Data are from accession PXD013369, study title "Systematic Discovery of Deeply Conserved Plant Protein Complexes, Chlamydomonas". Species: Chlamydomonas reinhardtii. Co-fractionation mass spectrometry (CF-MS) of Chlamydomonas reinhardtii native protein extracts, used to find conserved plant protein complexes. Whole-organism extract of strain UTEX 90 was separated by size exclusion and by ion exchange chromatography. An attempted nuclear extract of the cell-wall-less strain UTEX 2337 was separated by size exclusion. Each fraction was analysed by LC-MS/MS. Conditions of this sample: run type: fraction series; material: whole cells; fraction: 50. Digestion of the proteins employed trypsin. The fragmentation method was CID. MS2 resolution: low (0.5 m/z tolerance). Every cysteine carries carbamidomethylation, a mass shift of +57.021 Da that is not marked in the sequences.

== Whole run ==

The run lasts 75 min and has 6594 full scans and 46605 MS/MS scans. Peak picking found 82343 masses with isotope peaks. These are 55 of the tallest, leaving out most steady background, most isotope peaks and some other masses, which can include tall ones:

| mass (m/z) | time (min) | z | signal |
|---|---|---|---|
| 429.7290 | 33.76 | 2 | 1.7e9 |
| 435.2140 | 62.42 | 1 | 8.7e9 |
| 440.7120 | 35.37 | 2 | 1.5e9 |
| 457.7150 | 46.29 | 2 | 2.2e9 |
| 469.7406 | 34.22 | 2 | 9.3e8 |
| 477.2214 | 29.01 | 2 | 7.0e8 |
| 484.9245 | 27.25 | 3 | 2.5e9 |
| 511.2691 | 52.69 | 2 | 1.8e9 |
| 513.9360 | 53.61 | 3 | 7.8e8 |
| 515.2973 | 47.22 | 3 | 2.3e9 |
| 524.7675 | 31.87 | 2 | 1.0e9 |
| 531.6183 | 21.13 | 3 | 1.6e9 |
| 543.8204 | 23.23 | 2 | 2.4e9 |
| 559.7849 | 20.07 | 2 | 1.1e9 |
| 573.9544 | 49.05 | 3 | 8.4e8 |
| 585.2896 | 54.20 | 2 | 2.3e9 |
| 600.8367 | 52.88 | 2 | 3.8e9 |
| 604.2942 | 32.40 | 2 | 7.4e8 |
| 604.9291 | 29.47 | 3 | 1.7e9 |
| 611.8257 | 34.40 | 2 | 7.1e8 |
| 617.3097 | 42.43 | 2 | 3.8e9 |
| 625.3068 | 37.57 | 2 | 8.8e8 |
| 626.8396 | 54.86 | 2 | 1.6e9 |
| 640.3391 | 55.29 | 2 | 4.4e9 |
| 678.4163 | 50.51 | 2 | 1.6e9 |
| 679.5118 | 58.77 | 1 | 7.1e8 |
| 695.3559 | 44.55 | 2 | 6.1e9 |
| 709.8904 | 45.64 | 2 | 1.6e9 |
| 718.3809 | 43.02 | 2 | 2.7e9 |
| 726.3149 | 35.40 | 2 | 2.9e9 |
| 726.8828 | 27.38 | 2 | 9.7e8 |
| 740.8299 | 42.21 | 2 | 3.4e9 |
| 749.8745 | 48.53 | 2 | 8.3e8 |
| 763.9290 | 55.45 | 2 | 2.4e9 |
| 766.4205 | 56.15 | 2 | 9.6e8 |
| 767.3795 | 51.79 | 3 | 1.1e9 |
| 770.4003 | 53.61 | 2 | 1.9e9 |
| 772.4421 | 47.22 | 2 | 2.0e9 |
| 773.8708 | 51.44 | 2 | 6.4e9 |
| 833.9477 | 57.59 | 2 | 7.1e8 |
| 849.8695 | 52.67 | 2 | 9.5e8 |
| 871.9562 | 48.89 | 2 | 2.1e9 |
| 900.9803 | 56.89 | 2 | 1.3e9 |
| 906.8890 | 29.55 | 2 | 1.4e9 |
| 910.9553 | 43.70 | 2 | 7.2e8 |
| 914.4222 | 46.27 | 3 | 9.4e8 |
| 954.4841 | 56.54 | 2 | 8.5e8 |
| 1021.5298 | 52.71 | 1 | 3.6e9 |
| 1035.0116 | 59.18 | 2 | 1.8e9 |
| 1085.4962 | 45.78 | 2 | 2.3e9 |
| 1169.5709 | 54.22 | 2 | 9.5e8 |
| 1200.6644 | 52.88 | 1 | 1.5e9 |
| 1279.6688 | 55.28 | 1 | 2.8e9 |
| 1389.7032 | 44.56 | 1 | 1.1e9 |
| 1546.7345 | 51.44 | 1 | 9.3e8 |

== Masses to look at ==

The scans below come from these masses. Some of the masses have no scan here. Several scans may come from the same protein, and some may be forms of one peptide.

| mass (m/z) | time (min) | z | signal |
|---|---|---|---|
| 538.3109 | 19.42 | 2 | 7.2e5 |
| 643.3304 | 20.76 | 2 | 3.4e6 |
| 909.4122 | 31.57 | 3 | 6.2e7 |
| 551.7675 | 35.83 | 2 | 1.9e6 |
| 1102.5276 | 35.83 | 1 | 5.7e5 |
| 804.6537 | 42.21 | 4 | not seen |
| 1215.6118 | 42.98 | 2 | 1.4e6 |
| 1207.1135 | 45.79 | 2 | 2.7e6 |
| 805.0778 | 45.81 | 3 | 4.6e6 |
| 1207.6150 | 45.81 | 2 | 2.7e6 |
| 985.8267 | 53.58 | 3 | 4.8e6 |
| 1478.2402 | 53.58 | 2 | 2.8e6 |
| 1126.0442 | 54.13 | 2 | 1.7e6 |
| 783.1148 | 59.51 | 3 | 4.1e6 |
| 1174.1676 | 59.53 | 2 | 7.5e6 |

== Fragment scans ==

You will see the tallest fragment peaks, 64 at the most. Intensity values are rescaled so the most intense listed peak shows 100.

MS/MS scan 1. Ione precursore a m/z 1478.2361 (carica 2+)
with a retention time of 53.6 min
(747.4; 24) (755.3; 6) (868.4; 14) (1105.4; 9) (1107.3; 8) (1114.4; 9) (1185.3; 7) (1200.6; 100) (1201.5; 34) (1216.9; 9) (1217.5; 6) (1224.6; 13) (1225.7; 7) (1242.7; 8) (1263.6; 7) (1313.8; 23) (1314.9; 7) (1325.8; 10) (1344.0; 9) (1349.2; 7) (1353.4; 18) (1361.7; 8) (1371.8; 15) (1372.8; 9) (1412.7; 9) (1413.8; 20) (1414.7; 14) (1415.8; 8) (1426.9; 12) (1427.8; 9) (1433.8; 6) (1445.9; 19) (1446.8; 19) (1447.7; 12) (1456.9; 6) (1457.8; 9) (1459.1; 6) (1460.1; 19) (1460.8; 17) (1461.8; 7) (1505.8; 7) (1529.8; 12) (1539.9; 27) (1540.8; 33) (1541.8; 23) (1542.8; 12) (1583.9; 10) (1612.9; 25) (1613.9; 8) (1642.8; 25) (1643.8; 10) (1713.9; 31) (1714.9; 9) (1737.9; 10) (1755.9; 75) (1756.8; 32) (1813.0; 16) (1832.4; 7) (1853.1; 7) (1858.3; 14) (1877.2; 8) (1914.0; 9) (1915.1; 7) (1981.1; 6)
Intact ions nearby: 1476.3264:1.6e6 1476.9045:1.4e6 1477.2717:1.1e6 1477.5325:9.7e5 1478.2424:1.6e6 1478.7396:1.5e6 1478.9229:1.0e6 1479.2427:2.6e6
Interpreted peaks: 747.4 is y6 | 1200.6 is y10 | 1313.8 is y11 | 1426.9 is y12 | 1612.9 is y14 | 1713.9 is y15 | 1813.0 is y16 | 1914.0 is y17 | 1353.4 is y24++ | 755.3 is b6 | 868.4 is b7 | 1242.7 is b11 | 1529.8 is b14 | 1642.8 is b15 | 1755.9 is b16 | 1853.1 is b17 | 1981.1 is b18 | 1224.6 is b11-H2O | 1737.9 is b16-H2O | 1325.8 is b12-H2O or b24-H2O++ | 1201.5 is y10 iso1 | 1225.7 is b11-H2O iso1 | 1314.9 is y11 iso1 | 1427.8 is y12 iso1 | 1613.9 is y14 iso1 | 1643.8 is b15 iso1 | 1714.9 is y15 iso1 | 1756.8 is b16 iso1 | 1915.1 is y17 iso1
Assignment: YSHVMHISSTVTGELLPQLDSWDALR (near certain)
Source protein: anthranilate synthase (CHLRE_06g306601v5, A0A2K3DRC8)

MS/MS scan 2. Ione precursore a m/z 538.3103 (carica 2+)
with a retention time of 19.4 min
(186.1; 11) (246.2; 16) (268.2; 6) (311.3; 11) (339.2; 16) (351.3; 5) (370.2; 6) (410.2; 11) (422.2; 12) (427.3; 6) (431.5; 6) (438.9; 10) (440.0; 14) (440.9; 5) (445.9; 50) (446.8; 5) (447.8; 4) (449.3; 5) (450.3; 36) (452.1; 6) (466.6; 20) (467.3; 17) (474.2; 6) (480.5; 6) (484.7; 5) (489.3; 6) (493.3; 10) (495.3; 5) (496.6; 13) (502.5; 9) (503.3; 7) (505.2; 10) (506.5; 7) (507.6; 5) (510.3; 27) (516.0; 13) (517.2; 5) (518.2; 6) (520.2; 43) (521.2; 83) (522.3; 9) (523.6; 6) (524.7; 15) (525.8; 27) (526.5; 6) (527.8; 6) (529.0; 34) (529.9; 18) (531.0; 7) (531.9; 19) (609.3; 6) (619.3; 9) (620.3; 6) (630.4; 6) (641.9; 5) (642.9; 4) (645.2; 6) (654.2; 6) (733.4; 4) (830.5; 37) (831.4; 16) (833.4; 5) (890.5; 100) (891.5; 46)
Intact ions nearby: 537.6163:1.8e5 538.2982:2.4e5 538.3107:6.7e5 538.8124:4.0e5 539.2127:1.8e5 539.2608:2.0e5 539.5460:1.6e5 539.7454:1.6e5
Interpreted peaks: 246.2 is y2 | 891.5 is y8 | 370.2 is b4 | 630.4 is b6 | 830.5 is b8 | 529.0 is parent-H2O++ | 831.4 is b8 iso1
Assignment: ALGQLFAEVK (toss-up)
Source protein: Kinesin-like protein (CHLRE_10g427750v5, A0A2K3D9M1), if the peptide is right

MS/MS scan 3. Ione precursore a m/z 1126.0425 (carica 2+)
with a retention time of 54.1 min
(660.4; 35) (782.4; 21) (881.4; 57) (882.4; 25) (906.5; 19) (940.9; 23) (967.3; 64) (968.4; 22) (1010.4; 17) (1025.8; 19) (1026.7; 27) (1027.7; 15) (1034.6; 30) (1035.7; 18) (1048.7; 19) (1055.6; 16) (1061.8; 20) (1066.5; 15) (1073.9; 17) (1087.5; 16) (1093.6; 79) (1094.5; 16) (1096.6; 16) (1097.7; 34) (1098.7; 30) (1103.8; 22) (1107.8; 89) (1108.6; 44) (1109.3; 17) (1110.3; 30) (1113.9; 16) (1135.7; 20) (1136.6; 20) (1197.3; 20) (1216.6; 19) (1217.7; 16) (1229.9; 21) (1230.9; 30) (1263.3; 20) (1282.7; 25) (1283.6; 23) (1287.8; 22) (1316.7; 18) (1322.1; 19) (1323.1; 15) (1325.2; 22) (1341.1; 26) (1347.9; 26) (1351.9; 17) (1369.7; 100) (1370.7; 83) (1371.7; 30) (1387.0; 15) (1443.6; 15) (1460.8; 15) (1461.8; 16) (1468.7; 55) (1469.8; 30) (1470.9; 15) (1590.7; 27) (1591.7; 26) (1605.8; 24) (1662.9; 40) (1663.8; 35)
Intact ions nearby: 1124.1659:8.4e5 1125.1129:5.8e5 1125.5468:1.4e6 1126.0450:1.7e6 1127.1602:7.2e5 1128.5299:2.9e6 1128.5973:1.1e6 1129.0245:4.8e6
Interpreted peaks: 660.4 is y6 | 906.5 is y8 | 1034.6 is y10 | 1135.7 is y11 | 1282.7 is y12 | 1369.7 is y13 | 1468.7 is y14 | 1605.8 is y15 | 1662.9 is y16 | 967.3 is y20++ | 1048.7 is y21++ | 782.4 is b9 | 881.4 is b10 | 1216.6 is b13 | 1590.7 is b17 | 1316.7 is a15 | 882.4 is b10 iso1 | 1035.7 is y10 iso1 | 1217.7 is b13 iso1 | 1283.6 is y12 iso1 | 1370.7 is y13 iso1 | 1469.8 is y14 iso1 | 1591.7 is b17 iso1 | 1663.8 is y16 iso1
Assignment: GPYGGGVGHVSFTGAMDMALGLR at M+1 (near certain)
Source protein: anthranilate synthase (CHLRE_06g306601v5, A0A2K3DRC8)

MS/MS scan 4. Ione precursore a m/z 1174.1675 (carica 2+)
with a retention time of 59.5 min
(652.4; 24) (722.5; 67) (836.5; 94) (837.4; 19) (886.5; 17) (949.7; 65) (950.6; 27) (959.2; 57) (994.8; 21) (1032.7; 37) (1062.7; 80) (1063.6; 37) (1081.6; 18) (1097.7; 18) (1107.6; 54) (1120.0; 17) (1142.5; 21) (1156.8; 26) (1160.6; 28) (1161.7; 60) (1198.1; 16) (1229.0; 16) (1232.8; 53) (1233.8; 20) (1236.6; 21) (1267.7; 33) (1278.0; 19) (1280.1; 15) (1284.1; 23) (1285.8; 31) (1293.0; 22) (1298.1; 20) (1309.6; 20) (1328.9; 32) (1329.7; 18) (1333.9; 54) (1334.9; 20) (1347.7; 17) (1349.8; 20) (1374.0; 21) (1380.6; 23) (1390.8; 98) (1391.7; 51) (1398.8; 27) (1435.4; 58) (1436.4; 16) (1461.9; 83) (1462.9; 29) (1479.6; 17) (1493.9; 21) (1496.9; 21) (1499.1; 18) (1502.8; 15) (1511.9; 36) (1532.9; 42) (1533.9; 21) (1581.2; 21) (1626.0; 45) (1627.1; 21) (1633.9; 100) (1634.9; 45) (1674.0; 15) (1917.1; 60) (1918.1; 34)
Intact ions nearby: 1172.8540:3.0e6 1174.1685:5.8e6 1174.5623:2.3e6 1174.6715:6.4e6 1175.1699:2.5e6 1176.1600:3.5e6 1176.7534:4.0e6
Interpreted peaks: 722.5 is y6 | 836.5 is y7 | 949.7 is y8 | 1062.7 is y9 | 1161.7 is y10 | 1232.8 is y11 | 1333.9 is y12 | 1390.8 is y13 | 1461.9 is y14 | 1532.9 is y15 | 1633.9 is y16 | 1917.1 is y19 | 959.2 is y19++ | 1032.7 is y20++ | 886.5 is b9 | 1285.8 is b14 | 1398.8 is b15 | 1511.9 is b16 | 1626.0 is b17 | 1097.7 is b12-H2O | 1267.7 is b14-H2O | 1493.9 is b16-H2O | 837.4 is y7 iso1 | 950.6 is y8 iso1 | 1063.6 is y9 iso1 | 1233.8 is y11 iso1 | 1334.9 is y12 iso1 | 1391.7 is y13 iso1 | 1462.9 is y14 iso1 | 1533.9 is y15 iso1 | 1627.1 is b17 iso1 | 1634.9 is y16 iso1 | 1918.1 is y19 iso1
Assignment: LGLFPSVTAAGTAVLLNPTLTYK (near certain)
Source protein: CHRD domain-containing protein (CHLRE_12g533150v5, A8IVS3)

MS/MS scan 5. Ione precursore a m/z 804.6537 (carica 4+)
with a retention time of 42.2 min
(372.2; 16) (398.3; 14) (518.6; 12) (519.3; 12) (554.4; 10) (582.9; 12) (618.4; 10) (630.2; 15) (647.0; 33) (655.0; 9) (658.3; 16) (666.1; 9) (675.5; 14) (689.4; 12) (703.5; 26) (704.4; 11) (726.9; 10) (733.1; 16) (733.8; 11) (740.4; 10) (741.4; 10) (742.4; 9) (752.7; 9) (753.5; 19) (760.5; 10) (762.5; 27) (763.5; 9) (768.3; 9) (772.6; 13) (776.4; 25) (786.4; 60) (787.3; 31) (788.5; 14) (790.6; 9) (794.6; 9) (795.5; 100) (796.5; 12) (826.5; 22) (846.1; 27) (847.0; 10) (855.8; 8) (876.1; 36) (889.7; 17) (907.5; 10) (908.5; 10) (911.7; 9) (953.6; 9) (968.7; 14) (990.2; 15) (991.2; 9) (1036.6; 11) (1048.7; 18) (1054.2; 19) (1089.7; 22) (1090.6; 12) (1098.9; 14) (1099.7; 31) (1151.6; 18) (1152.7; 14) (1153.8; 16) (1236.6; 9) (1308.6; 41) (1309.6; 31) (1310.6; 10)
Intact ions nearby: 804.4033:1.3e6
Interpreted peaks: 1308.6 is y11 | 762.5 is y13++ | 855.8 is y15++ | 990.2 is y18++ | 1054.2 is y20++ | 1089.7 is y21++ | 1153.8 is y22++ | 658.3 is b5 | 795.5 is b6 | 398.3 is b6++ | 1036.6 is b8 | 554.4 is b9++ | 582.9 is b10++ | 618.4 is b11++ | 647.0 is b12++ | 846.1 is b16++ | 889.7 is b17++ | 953.6 is b18++ | 796.5 is b6 iso1 | 1309.6 is y11 iso1
Assignment: REWSVHIQAGAGIVADSKPEAEYEETVNK at M+2 (near certain)
Source protein: anthranilate synthase (CHLRE_06g306601v5, A0A2K3DRC8)

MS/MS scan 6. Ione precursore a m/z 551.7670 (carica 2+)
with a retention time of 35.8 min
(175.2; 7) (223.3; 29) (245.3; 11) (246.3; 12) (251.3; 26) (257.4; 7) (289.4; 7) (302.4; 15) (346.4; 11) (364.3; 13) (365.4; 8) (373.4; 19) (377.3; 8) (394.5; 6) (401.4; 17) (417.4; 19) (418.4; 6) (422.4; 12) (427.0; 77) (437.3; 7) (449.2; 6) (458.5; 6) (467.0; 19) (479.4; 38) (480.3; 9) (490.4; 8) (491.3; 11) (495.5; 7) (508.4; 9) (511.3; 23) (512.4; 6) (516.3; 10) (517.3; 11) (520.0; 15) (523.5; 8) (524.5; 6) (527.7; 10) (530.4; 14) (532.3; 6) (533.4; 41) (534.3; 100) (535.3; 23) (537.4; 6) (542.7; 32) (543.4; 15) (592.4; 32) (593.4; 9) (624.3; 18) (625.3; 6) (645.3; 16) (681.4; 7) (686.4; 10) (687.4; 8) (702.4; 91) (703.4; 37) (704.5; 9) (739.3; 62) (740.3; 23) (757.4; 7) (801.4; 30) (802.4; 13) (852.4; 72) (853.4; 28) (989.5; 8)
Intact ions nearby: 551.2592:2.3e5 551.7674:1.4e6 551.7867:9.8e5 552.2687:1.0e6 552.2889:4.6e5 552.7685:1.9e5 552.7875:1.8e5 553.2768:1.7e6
Interpreted peaks: 422.4 is y4 | 479.4 is y5 | 592.4 is y6 | 739.3 is y7 | 852.4 is y8 | 427.0 is y8++ | 508.4 is y9++ | 251.3 is b2 | 364.3 is b3 | 511.3 is b4 | 624.3 is b5 | 681.4 is b6 | 346.4 is b3-H2O | 223.3 is a2 | 542.7 is parent-H2O++ | 480.3 is y5 iso1 | 512.4 is b4 iso1 | 593.4 is y6 iso1 | 625.3 is b5 iso1 | 740.3 is y7 iso1 | 853.4 is y8 iso1
Assignment: SYIM[Oxidation]LGGSMK (near certain)
Source protein: CHRD domain-containing protein (CHLRE_12g533150v5, A8IVS3)

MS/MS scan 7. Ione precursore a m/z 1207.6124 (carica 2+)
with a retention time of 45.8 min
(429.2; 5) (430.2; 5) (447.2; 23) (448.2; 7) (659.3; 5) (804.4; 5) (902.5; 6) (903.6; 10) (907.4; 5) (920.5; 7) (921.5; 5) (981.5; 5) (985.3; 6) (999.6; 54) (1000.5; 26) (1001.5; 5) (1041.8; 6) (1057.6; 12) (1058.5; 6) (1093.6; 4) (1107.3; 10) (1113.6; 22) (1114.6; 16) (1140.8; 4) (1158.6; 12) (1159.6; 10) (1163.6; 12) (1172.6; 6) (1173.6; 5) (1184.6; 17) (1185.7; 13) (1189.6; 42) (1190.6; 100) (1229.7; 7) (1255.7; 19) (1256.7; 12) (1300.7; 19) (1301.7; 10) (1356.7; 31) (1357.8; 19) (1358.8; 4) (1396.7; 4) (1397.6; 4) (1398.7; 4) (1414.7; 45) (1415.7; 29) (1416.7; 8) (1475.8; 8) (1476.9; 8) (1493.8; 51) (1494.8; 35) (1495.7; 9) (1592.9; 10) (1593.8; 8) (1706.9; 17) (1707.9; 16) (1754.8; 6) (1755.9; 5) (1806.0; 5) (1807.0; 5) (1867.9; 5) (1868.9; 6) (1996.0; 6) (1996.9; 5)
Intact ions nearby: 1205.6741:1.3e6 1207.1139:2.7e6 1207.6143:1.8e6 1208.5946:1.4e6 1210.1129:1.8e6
Interpreted peaks: 659.3 is y6 | 999.6 is y10 | 1113.6 is y11 | 1184.6 is y12 | 1255.7 is y13 | 1356.7 is y14 | 1493.8 is y15 | 1592.9 is y16 | 1706.9 is y17 | 1806.0 is y18 | 903.6 is y18++ | 985.3 is y19++ | 1041.8 is y20++ | 1107.3 is y21++ | 920.5 is b8 | 1057.6 is b9 | 1158.6 is b10 | 1229.7 is b11 | 1300.7 is b12 | 1414.7 is b13 | 1754.8 is b17 | 1867.9 is b18 | 1996.0 is b19 | 981.5 is y10-H2O | 1475.8 is y15-H2O | 1476.9 is y15-NH3 | 804.4 is b7-NH3 | 1396.7 is b13-H2O | 1397.6 is b13-NH3 | 921.5 is b8 iso1 | 1000.5 is y10 iso1 | 1058.5 is b9 iso1 | 1114.6 is y11 iso1 | 1159.6 is b10 iso1 | 1185.7 is y12 iso1 | 1256.7 is y13 iso1 | 1301.7 is b12 iso1 | 1357.8 is y14 iso1 | 1398.7 is b13-NH3 iso1 | 1415.7 is b13 iso1 | 1494.8 is y15 iso1 | 1593.8 is y16 iso1 | 1707.9 is y17 iso1 | 1755.9 is b17 iso1 | 1807.0 is y18 iso1 | 1868.9 is b18 iso1 | 1996.9 is b19 iso1
Assignment: AEMLYVNVHTAANPGGEIQGTLK at M+1 (near certain)
Source protein: CHRD domain-containing protein (CHLRE_12g533150v5, A8IVS3)

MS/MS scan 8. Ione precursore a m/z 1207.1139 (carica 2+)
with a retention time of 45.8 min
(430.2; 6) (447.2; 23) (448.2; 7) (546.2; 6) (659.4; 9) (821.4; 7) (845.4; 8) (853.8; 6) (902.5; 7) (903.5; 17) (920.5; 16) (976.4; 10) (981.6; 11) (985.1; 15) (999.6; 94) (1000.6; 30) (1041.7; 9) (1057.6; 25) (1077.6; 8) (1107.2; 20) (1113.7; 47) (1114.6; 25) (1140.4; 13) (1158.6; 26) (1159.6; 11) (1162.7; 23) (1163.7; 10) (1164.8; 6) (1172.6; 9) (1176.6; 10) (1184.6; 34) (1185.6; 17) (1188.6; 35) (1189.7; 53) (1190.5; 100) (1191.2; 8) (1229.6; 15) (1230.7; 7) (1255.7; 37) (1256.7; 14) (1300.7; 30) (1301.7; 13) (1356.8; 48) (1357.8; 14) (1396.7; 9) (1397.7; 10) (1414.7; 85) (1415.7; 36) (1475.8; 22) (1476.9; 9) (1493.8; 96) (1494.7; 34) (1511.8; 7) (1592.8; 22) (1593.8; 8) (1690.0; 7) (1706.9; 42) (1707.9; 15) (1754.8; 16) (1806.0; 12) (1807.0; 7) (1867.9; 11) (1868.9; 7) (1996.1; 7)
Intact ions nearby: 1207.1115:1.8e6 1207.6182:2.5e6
Interpreted peaks: 546.2 is y5 | 659.4 is y6 | 845.4 is y8 | 999.6 is y10 | 1113.7 is y11 | 1184.6 is y12 | 1255.7 is y13 | 1356.8 is y14 | 1493.8 is y15 | 1592.8 is y16 | 1706.9 is y17 | 853.8 is y17++ | 1806.0 is y18 | 985.1 is y19++ | 1041.7 is y20++ | 1107.2 is y21++ | 821.4 is b7 | 920.5 is b8 | 1057.6 is b9 | 1158.6 is b10 | 1229.6 is b11 | 1300.7 is b12 | 1414.7 is b13 | 1511.8 is b14 | 1754.8 is b17 | 1867.9 is b18 | 1996.1 is b19 | 1077.6 is b21++ | 981.6 is y10-H2O | 1475.8 is y15-H2O | 1690.0 is y17-NH3 | 1162.7 is y22-H2O++ | 903.5 is b8-NH3 | 1140.4 is b10-H2O | 1396.7 is b13-H2O | 1397.7 is b13-NH3 | 1000.6 is y10 iso1 | 1114.6 is y11 iso1 | 1159.6 is b10 iso1 | 1185.6 is y12 iso1 | 1230.7 is b11 iso1 | 1256.7 is y13 iso1 | 1301.7 is b12 iso1 | 1357.8 is y14 iso1 | 1415.7 is b13 iso1 | 1476.9 is y15-H2O iso1 | 1494.7 is y15 iso1 | 1593.8 is y16 iso1 | 1707.9 is y17 iso1 | 1807.0 is y18 iso1 | 1868.9 is b18 iso1
Assignment: AEMLYVNVHTAANPGGEIQGTLK (near certain)
Source protein: CHRD domain-containing protein (CHLRE_12g533150v5, A8IVS3)

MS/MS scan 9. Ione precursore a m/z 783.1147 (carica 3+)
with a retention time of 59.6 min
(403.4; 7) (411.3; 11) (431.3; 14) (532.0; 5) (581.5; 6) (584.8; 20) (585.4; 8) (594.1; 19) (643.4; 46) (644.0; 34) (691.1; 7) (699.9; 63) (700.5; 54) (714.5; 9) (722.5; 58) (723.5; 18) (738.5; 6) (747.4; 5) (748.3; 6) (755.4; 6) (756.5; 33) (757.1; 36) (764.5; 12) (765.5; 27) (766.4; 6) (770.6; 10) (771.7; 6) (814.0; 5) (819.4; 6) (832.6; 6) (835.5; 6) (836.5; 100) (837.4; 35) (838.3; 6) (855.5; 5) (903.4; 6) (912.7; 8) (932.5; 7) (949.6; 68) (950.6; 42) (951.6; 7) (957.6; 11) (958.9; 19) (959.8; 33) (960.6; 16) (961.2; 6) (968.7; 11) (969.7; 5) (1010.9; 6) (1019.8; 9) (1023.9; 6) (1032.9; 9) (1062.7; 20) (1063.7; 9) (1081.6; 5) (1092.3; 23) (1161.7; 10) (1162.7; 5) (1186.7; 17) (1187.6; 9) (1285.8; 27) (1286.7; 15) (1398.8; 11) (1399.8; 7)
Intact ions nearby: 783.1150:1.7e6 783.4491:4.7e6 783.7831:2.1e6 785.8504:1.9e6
Same neutral mass as scan 4, in a different charge state and at about the same time. The peaks in common include that scan's b15, y6, y7, y8, y9, y10, y19++ and y20++.
Interpreted peaks: 411.3 is y3 | 722.5 is y6 | 836.5 is y7 | 949.6 is y8 | 1062.7 is y9 | 532.0 is y9++ | 1161.7 is y10 | 581.5 is y10++ | 958.9 is y19++ | 1032.9 is y20++ | 431.3 is b4 | 714.5 is b7 | 957.6 is b10 | 1186.7 is b13 | 594.1 is b13++ | 1285.8 is b14 | 643.4 is b14++ | 1398.8 is b15 | 699.9 is b15++ | 756.5 is b16++ | 912.7 is b19++ | 1019.8 is b21++ | 819.4 is y7-NH3 | 932.5 is y8-NH3 | 584.8 is b13-H2O++ | 691.1 is b15-H2O++ | 747.4 is b16-H2O++ | 1092.3 is b22-H2O++ | 403.4 is a4 | 723.5 is y6 iso1 | 837.4 is y7 iso1 | 950.6 is y8 iso1 | 1063.7 is y9 iso1 | 1162.7 is y10 iso1 | 1187.6 is b13 iso1 | 1286.7 is b14 iso1 | 1399.8 is b15 iso1
Assignment: LGLFPSVTAAGTAVLLNPTLTYK (very likely)
Source protein: CHRD domain-containing protein (CHLRE_12g533150v5, A8IVS3)

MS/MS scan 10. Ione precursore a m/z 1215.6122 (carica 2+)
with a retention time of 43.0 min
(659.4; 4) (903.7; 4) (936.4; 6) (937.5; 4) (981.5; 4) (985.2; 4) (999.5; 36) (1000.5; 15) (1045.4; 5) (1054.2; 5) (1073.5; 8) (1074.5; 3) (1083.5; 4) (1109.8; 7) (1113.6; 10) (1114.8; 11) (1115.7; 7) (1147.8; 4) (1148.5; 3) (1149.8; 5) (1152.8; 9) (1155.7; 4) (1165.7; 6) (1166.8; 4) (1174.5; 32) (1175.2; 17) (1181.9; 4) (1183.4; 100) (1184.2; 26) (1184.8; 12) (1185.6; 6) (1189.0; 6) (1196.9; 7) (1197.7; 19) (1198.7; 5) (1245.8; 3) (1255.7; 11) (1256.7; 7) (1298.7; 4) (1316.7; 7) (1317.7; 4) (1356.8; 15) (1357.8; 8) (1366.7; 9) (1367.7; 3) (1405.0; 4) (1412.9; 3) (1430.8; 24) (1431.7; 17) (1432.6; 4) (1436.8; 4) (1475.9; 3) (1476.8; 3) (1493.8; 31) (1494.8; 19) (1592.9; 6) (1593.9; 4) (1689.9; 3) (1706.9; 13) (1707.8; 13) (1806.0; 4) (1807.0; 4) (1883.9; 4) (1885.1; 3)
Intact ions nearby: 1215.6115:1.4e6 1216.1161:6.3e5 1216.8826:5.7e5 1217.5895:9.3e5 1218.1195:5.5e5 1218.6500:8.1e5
Interpreted peaks: 659.4 is y6 | 999.5 is y10 | 1113.6 is y11 | 1184.8 is y12 | 1255.7 is y13 | 1356.8 is y14 | 1493.8 is y15 | 1592.9 is y16 | 1706.9 is y17 | 1806.0 is y18 | 903.7 is y18++ | 985.2 is y19++ | 936.4 is b8 | 1073.5 is b9 | 1174.5 is b10 | 1245.8 is b11 | 1316.7 is b12 | 1430.8 is b13 | 1883.9 is b18 | 981.5 is y10-H2O | 1475.9 is y15-H2O | 1689.9 is y17-NH3 | 1298.7 is b12-H2O | 1412.9 is b13-H2O | 1045.4 is a9 | 937.5 is b8 iso1 | 1000.5 is y10 iso1 | 1074.5 is b9 iso1 | 1185.6 is y12 iso1 | 1256.7 is y13 iso1 | 1317.7 is b12 iso1 | 1357.8 is y14 iso1 | 1431.7 is b13 iso1 | 1494.8 is y15 iso1 | 1593.9 is y16 iso1 | 1707.8 is y17 iso1 | 1807.0 is y18 iso1 | 1885.1 is b18 iso1
Assignment: AEM[Oxidation]LYVNVHTAANPGGEIQGTLK at M+1 (near certain)
Source protein: CHRD domain-containing protein (CHLRE_12g533150v5, A8IVS3)

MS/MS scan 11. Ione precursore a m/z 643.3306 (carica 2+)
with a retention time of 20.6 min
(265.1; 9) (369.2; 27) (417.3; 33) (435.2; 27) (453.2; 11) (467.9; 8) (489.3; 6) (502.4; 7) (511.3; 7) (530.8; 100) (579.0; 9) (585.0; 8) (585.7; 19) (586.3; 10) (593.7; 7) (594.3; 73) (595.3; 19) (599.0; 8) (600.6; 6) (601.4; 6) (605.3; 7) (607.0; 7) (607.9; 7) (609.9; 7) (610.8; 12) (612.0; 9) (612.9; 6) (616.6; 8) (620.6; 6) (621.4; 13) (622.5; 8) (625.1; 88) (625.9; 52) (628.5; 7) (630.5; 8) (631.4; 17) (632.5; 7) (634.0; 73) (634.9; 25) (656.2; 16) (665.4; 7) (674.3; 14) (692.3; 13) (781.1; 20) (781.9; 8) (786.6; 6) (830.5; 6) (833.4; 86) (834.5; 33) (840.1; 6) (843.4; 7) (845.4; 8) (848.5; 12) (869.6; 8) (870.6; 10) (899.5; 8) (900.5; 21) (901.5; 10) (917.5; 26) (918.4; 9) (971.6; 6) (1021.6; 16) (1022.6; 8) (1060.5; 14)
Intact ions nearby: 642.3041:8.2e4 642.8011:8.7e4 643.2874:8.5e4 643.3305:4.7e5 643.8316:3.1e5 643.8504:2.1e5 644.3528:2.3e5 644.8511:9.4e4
Interpreted peaks: 369.2 is y3 | 594.3 is y6 | 665.4 is y7 | 833.4 is y9 | 417.3 is y9++ | 467.9 is y10++ | 1021.6 is y11 | 511.3 is y11++ | 265.1 is b2 | 453.2 is b4 | 692.3 is b7 | 917.5 is b10 | 435.2 is b4-H2O | 674.3 is b7-H2O | 899.5 is b10-H2O | 634.0 is parent-H2O++ | 595.3 is y6 iso1 | 834.5 is y9 iso1 | 918.4 is b10 iso1 | 1022.6 is y11 iso1
Assignment: YTSTPAAPGAPPR (near certain)
Source protein: anthranilate synthase (CHLRE_06g306601v5, A0A2K3DRC8)

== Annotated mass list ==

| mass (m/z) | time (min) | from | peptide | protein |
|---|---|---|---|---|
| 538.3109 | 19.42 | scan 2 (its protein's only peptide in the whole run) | ALGQLFAEVK (only a guess) | Kinesin-like protein (A0A2K3D9M1), if the peptide is right (rests on one peptide) |
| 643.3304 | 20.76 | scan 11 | YTSTPAAPGAPPR | anthranilate synthase (A0A2K3DRC8) |
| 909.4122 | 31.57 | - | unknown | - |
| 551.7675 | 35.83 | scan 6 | SYIM[Oxidation]LGGSMK | CHRD domain-containing protein (A8IVS3) |
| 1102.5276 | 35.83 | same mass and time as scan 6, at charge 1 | SYIM[Oxidation]LGGSMK | CHRD domain-containing protein (A8IVS3) |
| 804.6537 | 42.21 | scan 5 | REWSVHIQAGAGIVADSKPEAEYEETVNK at M+2 | anthranilate synthase (A0A2K3DRC8) |
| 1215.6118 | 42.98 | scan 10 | AEM[Oxidation]LYVNVHTAANPGGEIQGTLK at M+1 | CHRD domain-containing protein (A8IVS3) |
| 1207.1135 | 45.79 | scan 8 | AEMLYVNVHTAANPGGEIQGTLK | CHRD domain-containing protein (A8IVS3) |
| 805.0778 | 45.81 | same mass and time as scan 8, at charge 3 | AEMLYVNVHTAANPGGEIQGTLK | CHRD domain-containing protein (A8IVS3) |
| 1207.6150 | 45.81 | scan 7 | AEMLYVNVHTAANPGGEIQGTLK at M+1 | CHRD domain-containing protein (A8IVS3) |
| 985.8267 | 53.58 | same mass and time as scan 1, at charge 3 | YSHVMHISSTVTGELLPQLDSWDALR | anthranilate synthase (A0A2K3DRC8) |
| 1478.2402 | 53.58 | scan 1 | YSHVMHISSTVTGELLPQLDSWDALR | anthranilate synthase (A0A2K3DRC8) |
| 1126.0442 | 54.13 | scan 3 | GPYGGGVGHVSFTGAMDMALGLR at M+1 | anthranilate synthase (A0A2K3DRC8) |
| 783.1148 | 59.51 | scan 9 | LGLFPSVTAAGTAVLLNPTLTYK | CHRD domain-containing protein (A8IVS3) |
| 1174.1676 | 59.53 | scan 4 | LGLFPSVTAAGTAVLLNPTLTYK | CHRD domain-containing protein (A8IVS3) |

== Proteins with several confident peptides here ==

- Scans 1, 3, 5 and 11: 4 peptides of anthranilate synthase (CHLRE_06g306601v5, A0A2K3DRC8). These scans cover residues 471-496, 525-547 and 562-603 of its 626 residues.
- Scans 4, 6, 7, 8, 9 and 10: 3 peptides of CHRD domain-containing protein (CHLRE_12g533150v5, A8IVS3). These scans cover residues 77-86, 106-128 and 158-180 of its 188 residues.